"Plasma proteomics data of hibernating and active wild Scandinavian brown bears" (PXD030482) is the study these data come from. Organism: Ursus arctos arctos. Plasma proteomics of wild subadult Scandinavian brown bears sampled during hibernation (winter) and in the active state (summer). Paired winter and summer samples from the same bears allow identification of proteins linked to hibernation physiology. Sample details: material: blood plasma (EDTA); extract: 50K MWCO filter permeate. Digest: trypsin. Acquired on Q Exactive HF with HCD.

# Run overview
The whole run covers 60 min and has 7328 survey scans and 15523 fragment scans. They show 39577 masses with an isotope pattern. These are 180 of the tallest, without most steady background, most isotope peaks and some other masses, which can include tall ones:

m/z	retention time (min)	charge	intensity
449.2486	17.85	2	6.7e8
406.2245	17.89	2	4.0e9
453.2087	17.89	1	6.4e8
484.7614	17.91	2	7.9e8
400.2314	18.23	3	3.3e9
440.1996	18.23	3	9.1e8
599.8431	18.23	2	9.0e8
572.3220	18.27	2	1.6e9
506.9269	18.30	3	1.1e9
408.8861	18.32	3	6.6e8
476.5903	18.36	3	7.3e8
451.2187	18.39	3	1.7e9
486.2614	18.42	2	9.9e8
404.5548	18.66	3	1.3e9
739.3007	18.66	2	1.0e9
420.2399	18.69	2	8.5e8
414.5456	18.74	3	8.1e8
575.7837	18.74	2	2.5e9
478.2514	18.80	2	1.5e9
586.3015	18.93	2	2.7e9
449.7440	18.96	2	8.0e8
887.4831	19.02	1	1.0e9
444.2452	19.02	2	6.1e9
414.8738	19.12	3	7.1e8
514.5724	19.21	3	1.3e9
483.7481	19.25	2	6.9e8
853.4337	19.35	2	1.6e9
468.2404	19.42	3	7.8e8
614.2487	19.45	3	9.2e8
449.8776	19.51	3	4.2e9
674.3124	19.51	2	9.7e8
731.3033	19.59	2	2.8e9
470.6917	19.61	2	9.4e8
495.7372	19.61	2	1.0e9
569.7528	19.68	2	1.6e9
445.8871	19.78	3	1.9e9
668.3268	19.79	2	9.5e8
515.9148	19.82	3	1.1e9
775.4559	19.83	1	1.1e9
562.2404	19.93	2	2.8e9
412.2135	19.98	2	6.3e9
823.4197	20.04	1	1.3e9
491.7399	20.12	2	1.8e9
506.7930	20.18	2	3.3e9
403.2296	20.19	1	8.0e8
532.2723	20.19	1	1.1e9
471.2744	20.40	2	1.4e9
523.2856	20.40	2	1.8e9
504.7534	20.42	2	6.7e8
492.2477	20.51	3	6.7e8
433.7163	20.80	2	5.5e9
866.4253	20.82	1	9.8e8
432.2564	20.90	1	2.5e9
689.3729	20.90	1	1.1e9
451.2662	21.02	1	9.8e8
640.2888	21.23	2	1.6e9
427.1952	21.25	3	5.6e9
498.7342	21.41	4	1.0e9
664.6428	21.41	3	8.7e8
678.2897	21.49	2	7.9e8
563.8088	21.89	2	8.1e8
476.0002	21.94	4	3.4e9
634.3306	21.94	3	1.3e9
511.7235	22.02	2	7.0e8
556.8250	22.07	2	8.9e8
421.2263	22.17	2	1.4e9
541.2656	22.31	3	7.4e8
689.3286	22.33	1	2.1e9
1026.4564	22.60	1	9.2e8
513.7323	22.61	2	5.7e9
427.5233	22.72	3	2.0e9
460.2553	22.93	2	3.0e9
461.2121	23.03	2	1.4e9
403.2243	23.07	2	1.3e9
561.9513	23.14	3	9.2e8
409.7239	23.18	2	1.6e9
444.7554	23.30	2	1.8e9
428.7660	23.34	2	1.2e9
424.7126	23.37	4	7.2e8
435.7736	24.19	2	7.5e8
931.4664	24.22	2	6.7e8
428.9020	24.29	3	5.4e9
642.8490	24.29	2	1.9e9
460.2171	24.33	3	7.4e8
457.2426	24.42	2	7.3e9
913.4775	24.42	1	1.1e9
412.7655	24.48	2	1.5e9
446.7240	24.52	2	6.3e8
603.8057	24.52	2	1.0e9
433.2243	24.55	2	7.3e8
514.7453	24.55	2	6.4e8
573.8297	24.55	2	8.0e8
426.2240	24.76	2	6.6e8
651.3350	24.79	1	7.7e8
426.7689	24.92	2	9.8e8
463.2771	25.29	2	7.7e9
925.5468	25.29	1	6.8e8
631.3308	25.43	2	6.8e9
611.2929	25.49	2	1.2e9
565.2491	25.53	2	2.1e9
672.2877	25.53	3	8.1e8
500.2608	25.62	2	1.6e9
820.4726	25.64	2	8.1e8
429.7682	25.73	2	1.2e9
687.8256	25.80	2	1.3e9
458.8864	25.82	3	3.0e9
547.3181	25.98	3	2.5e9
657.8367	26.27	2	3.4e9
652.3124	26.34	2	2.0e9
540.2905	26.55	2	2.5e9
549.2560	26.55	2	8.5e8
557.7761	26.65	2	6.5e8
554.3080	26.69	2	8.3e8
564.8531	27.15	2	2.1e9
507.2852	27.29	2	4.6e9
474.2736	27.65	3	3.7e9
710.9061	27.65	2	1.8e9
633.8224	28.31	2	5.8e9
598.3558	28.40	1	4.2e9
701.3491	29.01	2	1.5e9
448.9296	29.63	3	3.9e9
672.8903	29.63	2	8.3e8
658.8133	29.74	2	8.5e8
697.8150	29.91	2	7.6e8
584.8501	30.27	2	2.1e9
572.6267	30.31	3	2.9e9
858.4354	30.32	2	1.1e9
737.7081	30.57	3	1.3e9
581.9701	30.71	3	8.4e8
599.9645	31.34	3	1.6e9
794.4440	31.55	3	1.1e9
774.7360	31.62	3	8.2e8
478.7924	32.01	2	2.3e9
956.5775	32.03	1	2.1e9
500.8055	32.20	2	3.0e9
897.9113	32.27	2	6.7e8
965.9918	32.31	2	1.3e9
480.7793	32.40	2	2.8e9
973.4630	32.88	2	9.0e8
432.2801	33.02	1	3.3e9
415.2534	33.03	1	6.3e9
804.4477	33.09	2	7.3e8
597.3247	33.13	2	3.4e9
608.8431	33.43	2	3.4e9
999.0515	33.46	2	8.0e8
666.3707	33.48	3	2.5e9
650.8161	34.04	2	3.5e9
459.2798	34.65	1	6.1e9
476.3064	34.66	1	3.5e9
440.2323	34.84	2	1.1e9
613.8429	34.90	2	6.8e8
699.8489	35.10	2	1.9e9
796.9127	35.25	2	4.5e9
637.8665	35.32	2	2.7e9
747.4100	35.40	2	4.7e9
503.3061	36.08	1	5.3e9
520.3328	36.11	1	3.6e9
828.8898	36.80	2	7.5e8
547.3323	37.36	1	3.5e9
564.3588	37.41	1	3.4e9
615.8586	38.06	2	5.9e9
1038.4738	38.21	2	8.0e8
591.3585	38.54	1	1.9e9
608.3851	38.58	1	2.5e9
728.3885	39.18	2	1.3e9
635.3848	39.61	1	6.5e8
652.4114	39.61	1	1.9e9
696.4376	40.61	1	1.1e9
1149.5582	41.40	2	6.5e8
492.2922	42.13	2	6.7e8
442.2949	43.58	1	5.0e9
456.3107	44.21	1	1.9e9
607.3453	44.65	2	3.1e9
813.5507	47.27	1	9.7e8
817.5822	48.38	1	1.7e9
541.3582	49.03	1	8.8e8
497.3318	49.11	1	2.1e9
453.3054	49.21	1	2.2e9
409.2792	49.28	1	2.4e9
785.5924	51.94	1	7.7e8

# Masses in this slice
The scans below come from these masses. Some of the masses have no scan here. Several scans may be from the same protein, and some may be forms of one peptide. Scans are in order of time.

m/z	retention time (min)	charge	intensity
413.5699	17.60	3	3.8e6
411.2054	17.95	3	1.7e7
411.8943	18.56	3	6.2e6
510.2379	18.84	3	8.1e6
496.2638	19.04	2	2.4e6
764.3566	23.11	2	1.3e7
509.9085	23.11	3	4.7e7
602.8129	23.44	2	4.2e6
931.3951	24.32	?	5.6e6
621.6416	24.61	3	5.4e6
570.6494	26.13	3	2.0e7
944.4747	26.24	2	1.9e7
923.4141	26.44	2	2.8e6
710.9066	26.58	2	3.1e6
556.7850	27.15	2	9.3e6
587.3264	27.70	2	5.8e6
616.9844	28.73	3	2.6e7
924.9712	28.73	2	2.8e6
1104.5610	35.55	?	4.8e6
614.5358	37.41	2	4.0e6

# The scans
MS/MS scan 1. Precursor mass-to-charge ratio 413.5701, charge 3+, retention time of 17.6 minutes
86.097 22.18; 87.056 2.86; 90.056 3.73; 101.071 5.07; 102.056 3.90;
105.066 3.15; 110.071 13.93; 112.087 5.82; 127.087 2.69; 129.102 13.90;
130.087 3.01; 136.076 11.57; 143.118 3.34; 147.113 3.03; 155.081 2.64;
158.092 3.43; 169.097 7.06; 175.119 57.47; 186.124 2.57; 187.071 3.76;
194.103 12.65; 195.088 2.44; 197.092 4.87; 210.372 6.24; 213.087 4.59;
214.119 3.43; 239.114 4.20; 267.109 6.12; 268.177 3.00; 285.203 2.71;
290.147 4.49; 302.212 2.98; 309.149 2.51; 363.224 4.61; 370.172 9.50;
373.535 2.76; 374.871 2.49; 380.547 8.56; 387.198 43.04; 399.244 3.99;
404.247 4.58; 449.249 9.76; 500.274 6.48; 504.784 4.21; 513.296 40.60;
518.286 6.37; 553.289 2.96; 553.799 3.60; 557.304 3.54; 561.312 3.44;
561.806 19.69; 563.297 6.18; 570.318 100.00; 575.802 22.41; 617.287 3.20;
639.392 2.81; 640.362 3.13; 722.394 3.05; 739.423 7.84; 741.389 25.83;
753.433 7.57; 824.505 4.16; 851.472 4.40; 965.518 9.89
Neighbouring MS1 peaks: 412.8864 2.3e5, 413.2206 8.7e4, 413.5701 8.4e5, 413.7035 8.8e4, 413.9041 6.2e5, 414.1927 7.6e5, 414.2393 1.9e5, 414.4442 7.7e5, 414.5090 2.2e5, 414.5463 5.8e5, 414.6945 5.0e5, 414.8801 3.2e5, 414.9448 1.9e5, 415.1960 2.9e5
Likeliest peptide: VNKRPSGIPDR
Estimated confidence: medium
Fragment ions:
* 86.097 = immonium L/I
* 87.056 = immonium N
* 112.087 = immonium R-17
* 158.092 = y1-17
* 175.119 = y1
* 186.124 = a2
* 194.103 = y3(2+)
* 197.092 = b2-17
* 213.087 = int PD
* 214.119 = b2
* 285.203 = int KR
* 290.147 = y2
* 370.172 = y3-17
* 380.547 = y10(3+)
* 387.198 = y3
* 399.244 = int NKR
* 449.249 = y8(2+)
* 504.784 = y9-17(2+)
* 513.296 = y9(2+)
* 557.304 = y5
* 561.312 = y10-18(2+)
* 561.806 = y10-17(2+)
* 570.318 = y10(2+)
* 722.394 = b7-17
* 739.423 = b7
* 741.389 = y7

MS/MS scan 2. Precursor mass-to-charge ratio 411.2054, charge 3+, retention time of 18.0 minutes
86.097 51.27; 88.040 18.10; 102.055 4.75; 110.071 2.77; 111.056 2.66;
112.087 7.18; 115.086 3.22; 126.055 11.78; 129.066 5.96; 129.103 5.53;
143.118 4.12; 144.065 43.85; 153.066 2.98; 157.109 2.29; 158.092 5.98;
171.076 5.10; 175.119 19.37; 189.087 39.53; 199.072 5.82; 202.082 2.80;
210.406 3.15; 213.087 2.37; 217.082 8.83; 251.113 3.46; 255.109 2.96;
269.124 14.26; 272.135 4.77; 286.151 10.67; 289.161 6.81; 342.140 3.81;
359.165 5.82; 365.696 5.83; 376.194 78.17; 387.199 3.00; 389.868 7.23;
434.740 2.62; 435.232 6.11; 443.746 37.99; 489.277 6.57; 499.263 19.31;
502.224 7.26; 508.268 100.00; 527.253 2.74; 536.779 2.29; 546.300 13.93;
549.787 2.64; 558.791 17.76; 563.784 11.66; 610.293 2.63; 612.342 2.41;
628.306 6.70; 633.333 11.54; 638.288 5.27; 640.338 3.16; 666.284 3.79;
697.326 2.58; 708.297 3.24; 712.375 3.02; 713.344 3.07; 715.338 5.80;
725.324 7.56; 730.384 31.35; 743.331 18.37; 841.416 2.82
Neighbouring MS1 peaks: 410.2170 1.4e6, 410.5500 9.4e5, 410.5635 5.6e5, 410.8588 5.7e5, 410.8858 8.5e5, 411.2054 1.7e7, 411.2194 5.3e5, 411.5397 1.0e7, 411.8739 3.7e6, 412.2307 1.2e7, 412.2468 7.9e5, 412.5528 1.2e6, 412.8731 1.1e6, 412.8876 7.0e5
Likeliest peptide: DTERPSGISNR
Estimated confidence: medium
Fragment ions:
* 86.097 = immonium L/I
* 88.040 = a1
* 102.055 = immonium E
* 112.087 = immonium R-17
* 157.109 = y1-18
* 158.092 = y1-17
* 175.119 = y1
* 189.087 = a2
* 199.072 = b2-18
* 202.082 = int SN
* 217.082 = b2
* 272.135 = y2-17
* 286.151 = int ER
* 289.161 = y2
* 359.165 = y3-17
* 365.696 = y7(2+)
* 376.194 = y3
* 387.199 = int TER
* 434.740 = y8-18(2+)
* 435.232 = y8-17(2+)
* 443.746 = y8(2+)
* 489.277 = y4
* 499.263 = y9-18(2+)
* 502.224 = b4
* 508.268 = y9(2+)
* 546.300 = y5
* 549.787 = y10-18(2+)
* 558.791 = y10(2+)
* 633.333 = y6
* 712.375 = y7-18
* 715.338 = a7
* 725.324 = b7-18
* 730.384 = y7
* 743.331 = b7

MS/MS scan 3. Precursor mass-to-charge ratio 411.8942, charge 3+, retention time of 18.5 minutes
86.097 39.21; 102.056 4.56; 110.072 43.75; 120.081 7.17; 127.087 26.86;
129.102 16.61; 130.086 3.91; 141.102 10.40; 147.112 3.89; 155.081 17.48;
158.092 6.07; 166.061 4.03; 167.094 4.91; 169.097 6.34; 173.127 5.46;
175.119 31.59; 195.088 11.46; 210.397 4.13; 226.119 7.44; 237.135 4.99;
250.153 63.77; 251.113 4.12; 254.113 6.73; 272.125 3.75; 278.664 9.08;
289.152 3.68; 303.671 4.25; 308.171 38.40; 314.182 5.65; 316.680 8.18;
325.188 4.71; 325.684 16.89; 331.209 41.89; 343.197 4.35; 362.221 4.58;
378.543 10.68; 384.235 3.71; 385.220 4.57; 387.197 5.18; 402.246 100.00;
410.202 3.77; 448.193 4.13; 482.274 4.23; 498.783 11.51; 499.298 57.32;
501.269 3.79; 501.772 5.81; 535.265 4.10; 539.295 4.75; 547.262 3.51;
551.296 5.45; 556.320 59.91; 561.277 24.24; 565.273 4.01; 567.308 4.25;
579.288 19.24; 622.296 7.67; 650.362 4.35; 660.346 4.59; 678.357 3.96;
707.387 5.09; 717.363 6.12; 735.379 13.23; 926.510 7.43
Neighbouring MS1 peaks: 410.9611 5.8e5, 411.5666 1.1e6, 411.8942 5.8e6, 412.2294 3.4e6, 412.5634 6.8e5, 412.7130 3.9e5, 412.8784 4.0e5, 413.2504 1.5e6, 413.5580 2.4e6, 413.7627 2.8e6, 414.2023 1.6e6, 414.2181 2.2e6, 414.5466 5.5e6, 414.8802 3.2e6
Likeliest peptide: IGHP[+15.9949]GTVGPAGVR
Estimated confidence: medium
From: Collagen alpha-2(I) chain (COL1A2, A0A384BPF6, Ursus maritimus), if the peptide is right
Fragment ions:
* 86.097 = immonium L/I
* 110.072 = immonium H
* 127.087 = int GP-28
* 141.102 = int PA-28
* 155.081 = int GP
* 158.092 = y1-17
* 167.094 = int GH-28
* 169.097 = int PA
* 175.119 = y1
* 195.088 = int GH
* 226.119 = int GPA
* 250.153 = y5(2+)
* 251.113 = int HP[+15.9949]
* 254.113 = int P[+15.9949]GT-18
* 272.125 = int P[+15.9949]GT
* 278.664 = y6(2+)
* 308.171 = b3
* 314.182 = y3-17
* 325.188 = int VGPA
* 331.209 = y3
* 384.235 = y4-18
* 385.220 = y4-17
* 402.246 = y4
* 482.274 = y5-17
* 499.298 = y5
* 539.295 = y6-17
* 551.296 = a6
* 556.320 = y6
* 561.277 = b6-18
* 579.288 = b6
* 650.362 = a7
* 660.346 = b7-18
* 678.357 = b7
* 707.387 = a8
* 717.363 = b8-18
* 735.379 = b8
* 926.510 = y10

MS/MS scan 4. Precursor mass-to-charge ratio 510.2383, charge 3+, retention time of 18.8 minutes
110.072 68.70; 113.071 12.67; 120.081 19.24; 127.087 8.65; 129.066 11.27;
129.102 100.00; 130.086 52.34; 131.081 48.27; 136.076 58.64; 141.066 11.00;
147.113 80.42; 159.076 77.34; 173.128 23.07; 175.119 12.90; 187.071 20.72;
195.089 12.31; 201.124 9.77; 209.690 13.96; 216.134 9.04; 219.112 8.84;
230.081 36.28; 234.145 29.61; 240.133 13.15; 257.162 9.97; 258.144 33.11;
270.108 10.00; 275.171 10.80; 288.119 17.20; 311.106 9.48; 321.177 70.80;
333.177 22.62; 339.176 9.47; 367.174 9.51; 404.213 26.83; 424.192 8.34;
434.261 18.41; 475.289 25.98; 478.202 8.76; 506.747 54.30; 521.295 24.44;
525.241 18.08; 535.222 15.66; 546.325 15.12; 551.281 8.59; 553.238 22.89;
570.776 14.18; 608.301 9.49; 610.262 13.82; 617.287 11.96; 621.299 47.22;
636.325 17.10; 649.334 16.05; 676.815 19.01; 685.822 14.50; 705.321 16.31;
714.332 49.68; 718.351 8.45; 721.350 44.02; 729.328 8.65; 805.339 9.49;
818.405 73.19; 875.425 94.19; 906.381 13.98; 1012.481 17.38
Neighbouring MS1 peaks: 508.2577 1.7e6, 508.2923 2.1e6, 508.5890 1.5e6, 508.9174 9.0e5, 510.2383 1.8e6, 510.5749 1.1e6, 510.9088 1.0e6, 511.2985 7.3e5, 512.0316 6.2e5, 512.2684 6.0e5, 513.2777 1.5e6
Likeliest peptide: TGETGAHGPP[+15.9949]GFAGEK
Estimated confidence: fairly high
From: Collagen alpha-2(I) chain (COL1A2, A0A384BPF6, Ursus maritimus)
Fragment ions:
* 110.072 = immonium H
* 120.081 = immonium F
* 129.066 = int GA
* 129.102 = y1-18
* 130.086 = y1-17
* 131.081 = a2
* 141.066 = b2-18
* 147.113 = y1
* 159.076 = b2
* 187.071 = int GE
* 195.089 = int HG
* 219.112 = int FA
* 258.144 = y2-18
* 270.108 = b3-18
* 288.119 = b3
* 333.177 = y3
* 367.174 = int TGAH
* 404.213 = y4
* 506.747 = y10(2+)
* 551.281 = y5
* 570.776 = y12(2+)
* 608.301 = y6
* 621.299 = y13(2+)
* 676.815 = y14-18(2+)
* 685.822 = y14(2+)
* 705.321 = y15-18(2+)
* 714.332 = y15(2+)
* 721.350 = y7
* 818.405 = y8
* 875.425 = y9
* 1012.481 = y10

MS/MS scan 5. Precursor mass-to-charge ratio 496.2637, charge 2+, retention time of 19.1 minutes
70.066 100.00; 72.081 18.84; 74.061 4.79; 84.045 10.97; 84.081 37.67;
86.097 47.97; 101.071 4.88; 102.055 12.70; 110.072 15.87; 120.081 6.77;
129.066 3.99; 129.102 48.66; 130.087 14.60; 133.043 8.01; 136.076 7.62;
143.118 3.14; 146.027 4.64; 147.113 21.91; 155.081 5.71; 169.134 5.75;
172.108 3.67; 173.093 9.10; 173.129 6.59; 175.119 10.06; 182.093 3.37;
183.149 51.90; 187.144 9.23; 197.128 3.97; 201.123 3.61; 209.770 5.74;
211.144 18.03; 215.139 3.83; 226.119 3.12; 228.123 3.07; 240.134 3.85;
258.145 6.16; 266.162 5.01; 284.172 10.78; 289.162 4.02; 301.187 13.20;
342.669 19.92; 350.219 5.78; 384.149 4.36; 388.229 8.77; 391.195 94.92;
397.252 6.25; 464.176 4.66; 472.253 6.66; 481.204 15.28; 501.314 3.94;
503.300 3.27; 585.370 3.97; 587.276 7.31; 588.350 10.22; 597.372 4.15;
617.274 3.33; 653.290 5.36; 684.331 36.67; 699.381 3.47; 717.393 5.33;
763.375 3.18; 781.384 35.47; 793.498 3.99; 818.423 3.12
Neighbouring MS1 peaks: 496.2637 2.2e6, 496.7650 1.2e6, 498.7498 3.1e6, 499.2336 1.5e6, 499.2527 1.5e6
Likeliest peptide: PLPPDGNPGK
Estimated confidence: high
From: Hemopexin (HPX, A0A452SJY2, Ursus americanus)
Fragment ions:
* 70.066 = immonium P
* 84.081 = immonium K-17
* 86.097 = immonium L/I
* 129.102 = y1-18
* 130.087 = y1-17
* 147.113 = y1
* 155.081 = int PG
* 183.149 = a2
* 211.144 = b2
* 301.187 = y3
* 342.669 = y7(2+)
* 384.149 = int PDGN
* 391.195 = y8(2+)
* 472.253 = y5
* 481.204 = int PPDGN
* 587.276 = y6
* 684.331 = y7
* 763.375 = y8-18
* 781.384 = y8

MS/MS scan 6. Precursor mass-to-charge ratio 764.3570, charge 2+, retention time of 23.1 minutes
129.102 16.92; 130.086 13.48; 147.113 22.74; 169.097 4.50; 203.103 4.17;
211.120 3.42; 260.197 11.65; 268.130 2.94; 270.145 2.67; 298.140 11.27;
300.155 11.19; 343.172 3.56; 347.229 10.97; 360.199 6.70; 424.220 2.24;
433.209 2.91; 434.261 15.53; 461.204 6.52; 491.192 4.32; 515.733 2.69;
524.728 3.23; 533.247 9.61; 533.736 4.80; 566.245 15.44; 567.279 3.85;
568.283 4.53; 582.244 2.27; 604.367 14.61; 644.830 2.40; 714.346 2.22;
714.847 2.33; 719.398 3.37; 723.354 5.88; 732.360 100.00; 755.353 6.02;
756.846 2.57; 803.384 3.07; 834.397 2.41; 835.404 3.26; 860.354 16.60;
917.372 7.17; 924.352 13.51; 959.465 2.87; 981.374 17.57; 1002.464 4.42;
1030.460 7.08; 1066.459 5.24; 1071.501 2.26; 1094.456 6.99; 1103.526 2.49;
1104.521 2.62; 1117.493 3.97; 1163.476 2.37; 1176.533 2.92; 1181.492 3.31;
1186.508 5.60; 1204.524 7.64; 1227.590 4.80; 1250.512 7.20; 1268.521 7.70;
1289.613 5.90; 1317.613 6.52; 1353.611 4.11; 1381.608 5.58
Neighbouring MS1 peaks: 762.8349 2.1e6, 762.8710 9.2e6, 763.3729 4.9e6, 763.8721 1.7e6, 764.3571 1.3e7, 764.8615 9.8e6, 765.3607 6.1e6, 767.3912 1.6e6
Likeliest peptide: ARDW[+31.9898]M[+15.9949]TDGISSLK
Estimated confidence: fairly high
From: Apolipoprotein C-III (APOC3, A0A452S109, Ursus americanus)
Fragment ions:
* 129.102 = y1-18
* 130.086 = y1-17
* 147.113 = y1
* 211.120 = b2-17
* 260.197 = y2
* 343.172 = b3
* 347.229 = y3
* 360.199 = y7(2+)
* 434.261 = y4
* 491.192 = b8(2+)
* 582.244 = b10-18(2+)
* 604.367 = y6
* 719.398 = y7
* 732.360 = precursor-64(2+)
* 755.353 = precursor-18(2+)
* 860.354 = b7-64
* 917.372 = b8-64
* 924.352 = b7
* 981.374 = b8
* 1030.460 = b9-64
* 1066.459 = a9
* 1094.456 = b9
* 1117.493 = b10-64
* 1163.476 = b10-18
* 1181.492 = b10
* 1204.524 = b11-64
* 1250.512 = b11-18
* 1268.521 = b11
* 1317.613 = b12-64
* 1353.611 = a12
* 1381.608 = b12

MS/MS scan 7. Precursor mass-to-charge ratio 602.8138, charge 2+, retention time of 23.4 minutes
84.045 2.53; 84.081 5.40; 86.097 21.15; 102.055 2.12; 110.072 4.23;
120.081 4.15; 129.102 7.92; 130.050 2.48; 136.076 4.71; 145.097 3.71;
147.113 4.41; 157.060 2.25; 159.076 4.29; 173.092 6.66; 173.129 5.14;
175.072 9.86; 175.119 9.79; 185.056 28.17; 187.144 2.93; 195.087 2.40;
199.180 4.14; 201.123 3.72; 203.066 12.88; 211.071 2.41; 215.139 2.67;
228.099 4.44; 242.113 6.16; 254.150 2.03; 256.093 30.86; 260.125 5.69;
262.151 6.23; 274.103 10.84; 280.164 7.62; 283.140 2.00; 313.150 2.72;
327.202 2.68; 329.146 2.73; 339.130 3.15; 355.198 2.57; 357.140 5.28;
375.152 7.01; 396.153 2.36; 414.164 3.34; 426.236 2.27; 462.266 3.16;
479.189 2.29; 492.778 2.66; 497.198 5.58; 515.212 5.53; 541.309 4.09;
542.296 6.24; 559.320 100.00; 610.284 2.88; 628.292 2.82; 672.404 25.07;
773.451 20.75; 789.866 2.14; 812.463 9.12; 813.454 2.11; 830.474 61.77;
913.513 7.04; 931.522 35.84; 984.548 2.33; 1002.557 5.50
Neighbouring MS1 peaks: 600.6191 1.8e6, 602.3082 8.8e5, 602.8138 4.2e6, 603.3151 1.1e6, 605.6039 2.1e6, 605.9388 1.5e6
Likeliest peptide: DSATGTLPTVSR
Estimated confidence: high
From: Plasma kallikrein (KLKB1, A0A452RK69, Ursus americanus)
Fragment ions:
* 86.097 = immonium L/I
* 145.097 = int AT-28
* 159.076 = int SA
* 173.092 = int AT
* 173.129 = int TV-28
* 175.072 = a2
* 175.119 = y1
* 185.056 = b2-18
* 187.144 = int TL-28
* 201.123 = int TV
* 203.066 = b2
* 215.139 = int TL
* 242.113 = int SAT-18
* 256.093 = b3-18
* 260.125 = int SAT
* 262.151 = y2
* 274.103 = b3
* 357.140 = b4-18
* 375.152 = b4
* 414.164 = b5-18
* 462.266 = y4
* 492.778 = y10-18(2+)
* 515.212 = b6-18
* 541.309 = y5-18
* 542.296 = y5-17
* 559.320 = y5
* 628.292 = b7-18
* 672.404 = y6
* 773.451 = y7
* 812.463 = y8-18
* 813.454 = y8-17
* 830.474 = y8
* 913.513 = y9-18
* 931.522 = y9
* 984.548 = y10-18
* 1002.557 = y10

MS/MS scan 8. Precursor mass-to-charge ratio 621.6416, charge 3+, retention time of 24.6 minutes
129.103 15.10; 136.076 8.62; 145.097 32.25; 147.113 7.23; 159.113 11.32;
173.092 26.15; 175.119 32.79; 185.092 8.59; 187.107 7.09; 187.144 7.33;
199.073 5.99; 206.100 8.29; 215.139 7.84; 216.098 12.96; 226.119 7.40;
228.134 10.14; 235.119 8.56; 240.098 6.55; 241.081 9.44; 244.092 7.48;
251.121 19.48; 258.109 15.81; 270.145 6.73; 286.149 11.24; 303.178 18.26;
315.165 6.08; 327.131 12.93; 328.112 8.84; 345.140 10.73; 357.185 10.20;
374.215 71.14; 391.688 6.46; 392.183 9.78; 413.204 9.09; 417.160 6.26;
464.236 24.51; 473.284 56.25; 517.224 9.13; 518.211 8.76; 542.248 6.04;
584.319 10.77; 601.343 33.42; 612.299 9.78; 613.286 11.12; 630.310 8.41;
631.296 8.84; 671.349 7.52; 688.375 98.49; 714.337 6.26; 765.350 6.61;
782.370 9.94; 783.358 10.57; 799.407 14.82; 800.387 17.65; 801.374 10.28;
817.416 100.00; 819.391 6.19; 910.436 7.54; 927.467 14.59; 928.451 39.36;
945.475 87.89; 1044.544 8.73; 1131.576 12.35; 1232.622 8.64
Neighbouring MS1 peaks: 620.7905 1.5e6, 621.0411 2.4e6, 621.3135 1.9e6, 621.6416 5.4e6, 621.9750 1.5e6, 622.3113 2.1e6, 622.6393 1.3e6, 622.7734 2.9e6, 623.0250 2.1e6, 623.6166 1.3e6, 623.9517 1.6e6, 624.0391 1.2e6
Likeliest peptide: TAQ[+0.9840]DTLTSVQESQVAQR
Estimated confidence: fairly high
From: Apolipoprotein C-III (APOC3, A0A452S109, Ursus americanus)
Fragment ions:
* 145.097 = a2
* 159.113 = int SV-28
* 173.092 = b2
* 175.119 = y1
* 187.107 = int SV
* 187.144 = int TL-28
* 215.139 = int TL
* 216.098 = int SQ
* 228.134 = int VQ
* 240.098 = int QE-18
* 258.109 = int QE
* 286.149 = y2-17
* 303.178 = y2
* 315.165 = int SVQ
* 327.131 = int QES-18
* 345.140 = int QES
* 357.185 = y3-17
* 374.215 = y3
* 417.160 = b4
* 464.236 = y8-18(2+)
* 473.284 = y4
* 518.211 = b5
* 584.319 = y5-17
* 601.343 = y5
* 613.286 = b6-18
* 631.296 = b6
* 671.349 = y6-17
* 688.375 = y6
* 714.337 = b7-18
* 799.407 = y7-18
* 800.387 = y7-17
* 817.416 = y7
* 927.467 = y8-18
* 928.451 = y8-17
* 945.475 = y8
* 1044.544 = y9
* 1131.576 = y10
* 1232.622 = y11

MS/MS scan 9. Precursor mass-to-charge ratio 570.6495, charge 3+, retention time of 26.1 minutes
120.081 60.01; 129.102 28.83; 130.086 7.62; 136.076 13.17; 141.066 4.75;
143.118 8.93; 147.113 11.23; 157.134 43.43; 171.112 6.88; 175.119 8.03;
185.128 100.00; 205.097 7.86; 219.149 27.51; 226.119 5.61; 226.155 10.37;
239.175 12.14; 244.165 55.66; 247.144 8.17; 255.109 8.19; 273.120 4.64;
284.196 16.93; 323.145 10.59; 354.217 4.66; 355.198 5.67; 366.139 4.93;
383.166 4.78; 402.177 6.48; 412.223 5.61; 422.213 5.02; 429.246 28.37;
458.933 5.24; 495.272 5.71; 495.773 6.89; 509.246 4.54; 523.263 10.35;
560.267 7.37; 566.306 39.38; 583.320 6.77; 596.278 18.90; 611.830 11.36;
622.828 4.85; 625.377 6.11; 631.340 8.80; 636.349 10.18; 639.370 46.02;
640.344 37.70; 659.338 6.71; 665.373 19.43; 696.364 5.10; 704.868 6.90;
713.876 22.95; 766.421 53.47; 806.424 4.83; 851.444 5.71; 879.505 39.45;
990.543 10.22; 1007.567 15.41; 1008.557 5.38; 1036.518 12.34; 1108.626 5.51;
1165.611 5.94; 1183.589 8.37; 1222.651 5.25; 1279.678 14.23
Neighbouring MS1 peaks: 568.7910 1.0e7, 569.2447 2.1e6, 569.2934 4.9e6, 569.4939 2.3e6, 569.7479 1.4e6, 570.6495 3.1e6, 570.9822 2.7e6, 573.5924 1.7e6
Likeliest peptide: unidentified

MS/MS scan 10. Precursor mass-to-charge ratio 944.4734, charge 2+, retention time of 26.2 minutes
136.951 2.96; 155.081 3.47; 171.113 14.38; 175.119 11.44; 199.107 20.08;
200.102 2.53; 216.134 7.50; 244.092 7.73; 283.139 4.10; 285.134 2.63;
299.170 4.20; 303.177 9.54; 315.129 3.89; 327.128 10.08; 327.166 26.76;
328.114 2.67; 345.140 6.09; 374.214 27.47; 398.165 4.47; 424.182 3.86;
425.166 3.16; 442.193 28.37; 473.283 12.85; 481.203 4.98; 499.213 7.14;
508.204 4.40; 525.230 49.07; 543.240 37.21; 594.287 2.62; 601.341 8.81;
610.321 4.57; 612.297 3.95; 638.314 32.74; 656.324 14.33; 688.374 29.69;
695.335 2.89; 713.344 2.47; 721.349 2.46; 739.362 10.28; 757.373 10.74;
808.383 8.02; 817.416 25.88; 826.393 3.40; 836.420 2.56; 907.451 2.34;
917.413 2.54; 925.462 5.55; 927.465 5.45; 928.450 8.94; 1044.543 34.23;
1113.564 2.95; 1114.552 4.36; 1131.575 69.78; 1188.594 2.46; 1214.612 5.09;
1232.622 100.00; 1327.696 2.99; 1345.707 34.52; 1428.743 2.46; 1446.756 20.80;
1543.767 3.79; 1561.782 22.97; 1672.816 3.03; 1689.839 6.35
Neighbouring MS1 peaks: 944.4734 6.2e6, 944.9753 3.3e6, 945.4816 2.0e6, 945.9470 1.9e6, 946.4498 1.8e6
Compared with scan 8, this peptide measures about 25.03 Da heavier. Recurring here: that scan's y3, y4, y5, y6, y7, y9, y10 and y11. Shifted by that mass: scan 8's b4 to 442.193, b5 to 543.240, b6 to 656.324.
Likeliest peptide: [+26.0157]-TAQDTLTSVQESQVAQR
Estimated confidence: medium
From: Apolipoprotein C-III (APOC3, A0A452S109, Ursus americanus), if the peptide is right
Fragment ions:
* 171.113 = a2
* 175.119 = y1
* 199.107 = b2
* 200.102 = int AQ
* 244.092 = int QD
* 299.170 = a3
* 303.177 = y2
* 315.129 = int AQD
* 327.128 = int QDT-18
* 327.166 = b3
* 345.140 = int QDT
* 374.214 = y3
* 424.182 = b4-18
* 425.166 = b4-17
* 442.193 = b4
* 473.283 = y4
* 525.230 = b5-18
* 543.240 = b5
* 601.341 = y5
* 638.314 = b6-18
* 656.324 = b6
* 688.374 = y6
* 739.362 = b7-18
* 757.373 = b7
* 817.416 = y7
* 826.393 = b8-18
* 836.420 = y15-18(2+)
* 925.462 = b9-18
* 927.465 = y8-18
* 928.450 = y8-17
* 1044.543 = y9
* 1113.564 = y10-18
* 1114.552 = y10-17
* 1131.575 = y10
* 1214.612 = y11-18
* 1232.622 = y11
* 1327.696 = y12-18
* 1345.707 = y12
* 1428.743 = y13-18
* 1446.756 = y13
* 1543.767 = y14-18
* 1561.782 = y14
* 1672.816 = y15-17
* 1689.839 = y15

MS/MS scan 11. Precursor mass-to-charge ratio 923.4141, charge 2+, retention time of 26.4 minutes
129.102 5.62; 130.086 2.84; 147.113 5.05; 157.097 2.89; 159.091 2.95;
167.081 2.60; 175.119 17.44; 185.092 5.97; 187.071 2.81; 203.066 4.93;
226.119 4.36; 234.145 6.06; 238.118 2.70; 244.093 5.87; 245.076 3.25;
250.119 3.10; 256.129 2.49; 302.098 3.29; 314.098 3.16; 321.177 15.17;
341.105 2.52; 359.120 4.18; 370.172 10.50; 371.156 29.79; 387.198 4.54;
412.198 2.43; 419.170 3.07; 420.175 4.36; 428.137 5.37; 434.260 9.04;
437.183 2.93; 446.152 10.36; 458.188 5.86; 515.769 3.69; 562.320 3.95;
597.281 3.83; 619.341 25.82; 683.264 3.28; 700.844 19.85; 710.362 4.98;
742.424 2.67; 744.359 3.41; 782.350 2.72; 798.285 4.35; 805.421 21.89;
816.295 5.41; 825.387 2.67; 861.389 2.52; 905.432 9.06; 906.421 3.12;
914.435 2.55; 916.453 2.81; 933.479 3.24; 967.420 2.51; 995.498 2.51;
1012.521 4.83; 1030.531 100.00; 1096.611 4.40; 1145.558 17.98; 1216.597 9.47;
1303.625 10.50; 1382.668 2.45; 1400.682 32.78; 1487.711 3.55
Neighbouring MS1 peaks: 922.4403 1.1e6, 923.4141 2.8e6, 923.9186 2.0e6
Likeliest peptide: GGEDSPSADPQWGQLSSK
Estimated confidence: high
From: Serpin family D member 1 (SERPIND1, A0A452QRX9, Ursus americanus)
Fragment ions:
* 129.102 = y1-18
* 130.086 = y1-17
* 147.113 = y1
* 157.097 = int SP-28
* 159.091 = immonium W
* 167.081 = int SP-18
* 185.092 = int SP
* 187.071 = int GE
* 203.066 = int DS
* 226.119 = int PQ
* 234.145 = y2
* 238.118 = int PSA-18
* 244.093 = b3
* 245.076 = int ED
* 256.129 = int PSA
* 302.098 = int GED
* 321.177 = y3
* 359.120 = b4
* 371.156 = int PSAD
* 412.198 = int PQW
* 428.137 = b5-18
* 434.260 = y4
* 446.152 = b5
* 515.769 = y9(2+)
* 562.320 = y5
* 597.281 = int PQWGQ
* 619.341 = y6
* 683.264 = b8-18
* 700.844 = y13(2+)
* 710.362 = int PQWGQL
* 744.359 = y14(2+)
* 798.285 = b9-18
* 805.421 = y7
* 816.295 = b9
* 916.453 = y8-17
* 933.479 = y8
* 1012.521 = y9-18
* 1030.531 = y9
* 1145.558 = y10
* 1216.597 = y11
* 1303.625 = y12
* 1382.668 = y13-18
* 1400.682 = y13
* 1487.711 = y14

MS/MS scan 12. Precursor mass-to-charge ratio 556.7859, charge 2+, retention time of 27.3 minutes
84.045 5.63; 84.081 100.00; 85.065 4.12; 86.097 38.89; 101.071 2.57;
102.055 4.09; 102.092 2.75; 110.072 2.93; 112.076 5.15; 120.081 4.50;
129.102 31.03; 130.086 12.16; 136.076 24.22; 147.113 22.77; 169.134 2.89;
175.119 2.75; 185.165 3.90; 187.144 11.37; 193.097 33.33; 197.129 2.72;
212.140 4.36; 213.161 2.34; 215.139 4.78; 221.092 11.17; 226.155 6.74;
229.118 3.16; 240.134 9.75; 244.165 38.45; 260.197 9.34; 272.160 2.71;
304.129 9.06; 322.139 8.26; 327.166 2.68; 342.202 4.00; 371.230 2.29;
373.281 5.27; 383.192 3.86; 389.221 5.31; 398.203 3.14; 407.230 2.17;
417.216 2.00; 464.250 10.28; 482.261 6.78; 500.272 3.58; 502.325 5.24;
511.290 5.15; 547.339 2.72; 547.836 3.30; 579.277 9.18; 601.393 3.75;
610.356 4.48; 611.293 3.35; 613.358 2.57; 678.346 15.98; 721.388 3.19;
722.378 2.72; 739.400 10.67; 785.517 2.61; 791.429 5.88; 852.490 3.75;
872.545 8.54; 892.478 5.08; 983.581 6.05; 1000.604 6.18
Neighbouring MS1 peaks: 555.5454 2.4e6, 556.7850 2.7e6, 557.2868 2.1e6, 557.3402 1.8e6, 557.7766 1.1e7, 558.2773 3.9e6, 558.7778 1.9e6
Likeliest peptide: GYTLVDGYPK
Estimated confidence: high
From: Hemopexin (HPX, A0A452SJY2, Ursus americanus)
Fragment ions:
* 84.081 = immonium K-17
* 86.097 = immonium L/I
* 129.102 = y1-18
* 130.086 = y1-17
* 136.076 = immonium Y
* 147.113 = y1
* 185.165 = int LV-28
* 187.144 = int TL-28
* 193.097 = a2
* 197.129 = int TL-18
* 213.161 = int LV
* 215.139 = int TL
* 221.092 = b2
* 226.155 = y2-18
* 244.165 = y2
* 304.129 = b3-18
* 322.139 = b3
* 389.221 = y3-18
* 407.230 = y3
* 417.216 = b4-18
* 464.250 = y4
* 579.277 = y5
* 678.346 = y6
* 791.429 = y7
* 892.478 = y8

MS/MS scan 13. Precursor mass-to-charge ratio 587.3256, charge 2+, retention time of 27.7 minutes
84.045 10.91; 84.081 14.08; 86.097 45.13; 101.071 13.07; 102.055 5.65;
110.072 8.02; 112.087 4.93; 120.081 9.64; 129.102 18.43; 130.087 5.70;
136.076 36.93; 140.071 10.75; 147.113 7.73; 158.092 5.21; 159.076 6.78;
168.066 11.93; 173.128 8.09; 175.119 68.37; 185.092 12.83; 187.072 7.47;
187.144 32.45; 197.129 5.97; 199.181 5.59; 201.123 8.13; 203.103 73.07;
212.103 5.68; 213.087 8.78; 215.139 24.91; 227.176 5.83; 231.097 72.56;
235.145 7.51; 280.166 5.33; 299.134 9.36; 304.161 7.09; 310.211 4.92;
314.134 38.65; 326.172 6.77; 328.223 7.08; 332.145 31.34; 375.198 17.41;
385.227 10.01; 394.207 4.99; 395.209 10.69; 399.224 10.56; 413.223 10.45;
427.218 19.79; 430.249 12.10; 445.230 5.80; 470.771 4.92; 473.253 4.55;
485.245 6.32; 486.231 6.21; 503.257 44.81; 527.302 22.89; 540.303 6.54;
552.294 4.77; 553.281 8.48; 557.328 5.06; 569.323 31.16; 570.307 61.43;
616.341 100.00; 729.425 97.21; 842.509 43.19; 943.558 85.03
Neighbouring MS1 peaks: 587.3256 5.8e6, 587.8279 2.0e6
Likeliest peptide: TETLLLQAER
Estimated confidence: high
From: NELL2-interacting cell ontogeny regulator 1 (CUNH4orf48, A0A8M1FLL6, Ursus maritimus)
Fragment ions:
* 84.045 = immonium E-18
* 86.097 = immonium L/I
* 101.071 = immonium Q
* 102.055 = immonium E
* 112.087 = immonium R-17
* 158.092 = y1-17
* 175.119 = y1
* 187.144 = int TL-28
* 197.129 = int TL-18
* 199.181 = int LL-28
* 203.103 = a2
* 213.087 = b2-18
* 215.139 = int TL
* 227.176 = int LL
* 231.097 = b2
* 304.161 = y2
* 310.211 = int TLL-18
* 314.134 = b3-18
* 328.223 = int TLL
* 332.145 = b3
* 375.198 = y3
* 427.218 = b4-18
* 445.230 = b4
* 485.245 = y4-18
* 486.231 = y4-17
* 503.257 = y4
* 540.303 = b5-18
* 616.341 = y5
* 729.425 = y6
* 842.509 = y7
* 943.558 = y8

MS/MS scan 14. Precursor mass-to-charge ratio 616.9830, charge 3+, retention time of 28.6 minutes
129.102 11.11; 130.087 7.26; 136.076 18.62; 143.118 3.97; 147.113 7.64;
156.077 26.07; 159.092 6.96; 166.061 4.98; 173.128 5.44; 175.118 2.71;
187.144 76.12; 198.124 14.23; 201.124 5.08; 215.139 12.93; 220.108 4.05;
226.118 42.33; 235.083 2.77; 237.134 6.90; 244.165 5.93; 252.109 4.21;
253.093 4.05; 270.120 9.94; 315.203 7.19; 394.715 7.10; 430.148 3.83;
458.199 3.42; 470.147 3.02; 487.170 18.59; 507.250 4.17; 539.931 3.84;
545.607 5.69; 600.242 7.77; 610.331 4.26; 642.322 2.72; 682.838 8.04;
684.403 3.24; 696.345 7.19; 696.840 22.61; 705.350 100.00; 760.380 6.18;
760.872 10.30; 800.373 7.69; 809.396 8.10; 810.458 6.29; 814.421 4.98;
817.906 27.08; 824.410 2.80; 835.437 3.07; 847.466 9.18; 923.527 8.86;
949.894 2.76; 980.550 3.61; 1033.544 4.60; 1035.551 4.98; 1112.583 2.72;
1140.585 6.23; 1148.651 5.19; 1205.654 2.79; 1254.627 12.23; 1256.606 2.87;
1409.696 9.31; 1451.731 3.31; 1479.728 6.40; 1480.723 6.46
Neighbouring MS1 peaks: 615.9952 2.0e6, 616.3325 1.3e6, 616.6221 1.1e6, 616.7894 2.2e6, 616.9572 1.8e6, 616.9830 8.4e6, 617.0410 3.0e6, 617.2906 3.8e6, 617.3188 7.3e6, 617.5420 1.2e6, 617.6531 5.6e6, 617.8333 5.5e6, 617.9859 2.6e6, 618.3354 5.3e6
Likeliest peptide: TLPQPQRVESLLGC[+57.0215]NH
Estimated confidence: fairly high
From: Hemopexin (HPX, A0A452SJY2, Ursus americanus)
Fragment ions:
* 156.077 = y1
* 173.128 = int SL-28
* 187.144 = a2
* 198.124 = int PQ-28
* 201.124 = int SL
* 215.139 = b2
* 226.118 = int PQ
* 252.109 = y2-18
* 253.093 = y2-17
* 270.120 = y2
* 430.148 = y3
* 470.147 = y4-17
* 487.170 = y4
* 545.607 = y14(3+)
* 610.331 = int PQRVE
* 696.345 = y12-18(2+)
* 696.840 = y12-17(2+)
* 705.350 = y12(2+)
* 760.380 = y13-18(2+)
* 760.872 = y13-17(2+)
* 800.373 = y7
* 809.396 = y14-17(2+)
* 817.906 = y14(2+)
* 1409.696 = y12

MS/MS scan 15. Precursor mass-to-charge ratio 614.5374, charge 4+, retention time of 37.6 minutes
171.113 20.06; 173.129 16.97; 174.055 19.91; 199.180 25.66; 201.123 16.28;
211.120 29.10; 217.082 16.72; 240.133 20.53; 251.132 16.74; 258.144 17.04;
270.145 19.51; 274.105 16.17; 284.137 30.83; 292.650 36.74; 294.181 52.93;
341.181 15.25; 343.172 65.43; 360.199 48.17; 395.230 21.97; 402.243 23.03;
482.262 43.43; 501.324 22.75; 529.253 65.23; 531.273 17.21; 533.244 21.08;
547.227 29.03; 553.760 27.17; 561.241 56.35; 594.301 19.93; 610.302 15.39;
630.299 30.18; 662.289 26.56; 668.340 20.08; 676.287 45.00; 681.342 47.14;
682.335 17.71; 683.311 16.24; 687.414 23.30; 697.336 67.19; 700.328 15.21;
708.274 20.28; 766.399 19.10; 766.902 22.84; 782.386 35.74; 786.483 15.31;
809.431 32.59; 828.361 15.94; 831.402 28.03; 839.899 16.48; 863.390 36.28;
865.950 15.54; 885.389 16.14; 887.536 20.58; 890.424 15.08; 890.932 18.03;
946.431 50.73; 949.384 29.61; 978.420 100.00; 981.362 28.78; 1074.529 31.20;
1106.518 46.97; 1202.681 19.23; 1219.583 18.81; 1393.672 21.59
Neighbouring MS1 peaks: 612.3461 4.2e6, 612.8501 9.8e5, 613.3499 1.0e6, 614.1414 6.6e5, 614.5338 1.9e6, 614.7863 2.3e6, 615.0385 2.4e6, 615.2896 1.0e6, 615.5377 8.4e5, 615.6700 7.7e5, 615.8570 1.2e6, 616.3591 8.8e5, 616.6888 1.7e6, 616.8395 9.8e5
Likeliest peptide: ARDWM[+15.9949]TDGISSLKDYW[+31.9898]STFK
Estimated confidence: fairly high
From: Apolipoprotein C-III (APOC3, A0A452S109, Ursus americanus)
Fragment ions:
* 171.113 = int GI
* 173.129 = int IS-28
* 201.123 = int IS
* 211.120 = b2-17
* 217.082 = int TD
* 240.133 = int GIS-18
* 258.144 = int GIS
* 274.105 = int TDG
* 294.181 = y2
* 343.172 = b3
* 395.230 = y3
* 482.262 = y4
* 529.253 = b4
* 553.760 = y8(2+)
* 610.302 = y9(2+)
* 676.287 = b5
* 683.311 = y5-17
* 697.336 = y11(2+)
* 700.328 = y5
* 782.386 = y13(2+)
* 828.361 = b7-64
* 839.899 = y14(2+)
* 863.390 = y6
* 885.389 = b8-64
* 890.424 = y15(2+)
* 890.932 = y15(2+) 13C
* 949.384 = b8
* 978.420 = y7
* 1106.518 = y8
* 1219.583 = y9
* 1393.672 = y11

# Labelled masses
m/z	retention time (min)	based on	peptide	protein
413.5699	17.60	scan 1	VNKRPSGIPDR (uncertain)	-
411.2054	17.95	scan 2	DTERPSGISNR (uncertain)	-
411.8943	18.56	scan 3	IGHP[+15.9949]GTVGPAGVR (uncertain)	COL1A2, if the peptide is right
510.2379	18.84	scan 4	TGETGAHGPP[+15.9949]GFAGEK	COL1A2
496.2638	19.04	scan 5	PLPPDGNPGK	HPX
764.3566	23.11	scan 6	ARDW[+31.9898]M[+15.9949]TDGISSLK	APOC3
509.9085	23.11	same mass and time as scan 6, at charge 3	ARDW[+31.9898]M[+15.9949]TDGISSLK	APOC3
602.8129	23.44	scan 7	DSATGTLPTVSR	KLKB1
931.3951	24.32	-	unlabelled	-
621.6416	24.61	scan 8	TAQ[+0.9840]DTLTSVQESQVAQR	APOC3
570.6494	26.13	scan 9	unlabelled	-
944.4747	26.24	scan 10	[+26.0157]-TAQDTLTSVQESQVAQR (uncertain)	APOC3, if the peptide is right
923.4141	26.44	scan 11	GGEDSPSADPQWGQLSSK	SERPIND1
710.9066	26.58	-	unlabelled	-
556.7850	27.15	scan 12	GYTLVDGYPK	HPX
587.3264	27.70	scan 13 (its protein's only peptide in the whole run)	TETLLLQAER	CUNH4orf48 (rests on one peptide)
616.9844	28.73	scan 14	TLPQPQRVESLLGC[+57.0215]NH	HPX
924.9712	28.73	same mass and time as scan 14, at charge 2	TLPQPQRVESLLGC[+57.0215]NH	HPX
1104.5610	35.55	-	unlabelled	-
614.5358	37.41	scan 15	ARDWM[+15.9949]TDGISSLKDYW[+31.9898]STFK	APOC3

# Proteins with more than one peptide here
- Scans 5, 12 and 14: 3 peptides of Hemopexin (HPX, A0A452SJY2, Ursus americanus). These scans cover residues 25-34, 336-345 and 449-464 of its 464 residues.
- Scans 6, 8 and 15: 3 peptides of Apolipoprotein C-III (APOC3, A0A452S109, Ursus americanus). These scans cover residues 42-78 of its 100 residues. Scan 10 may belong here too.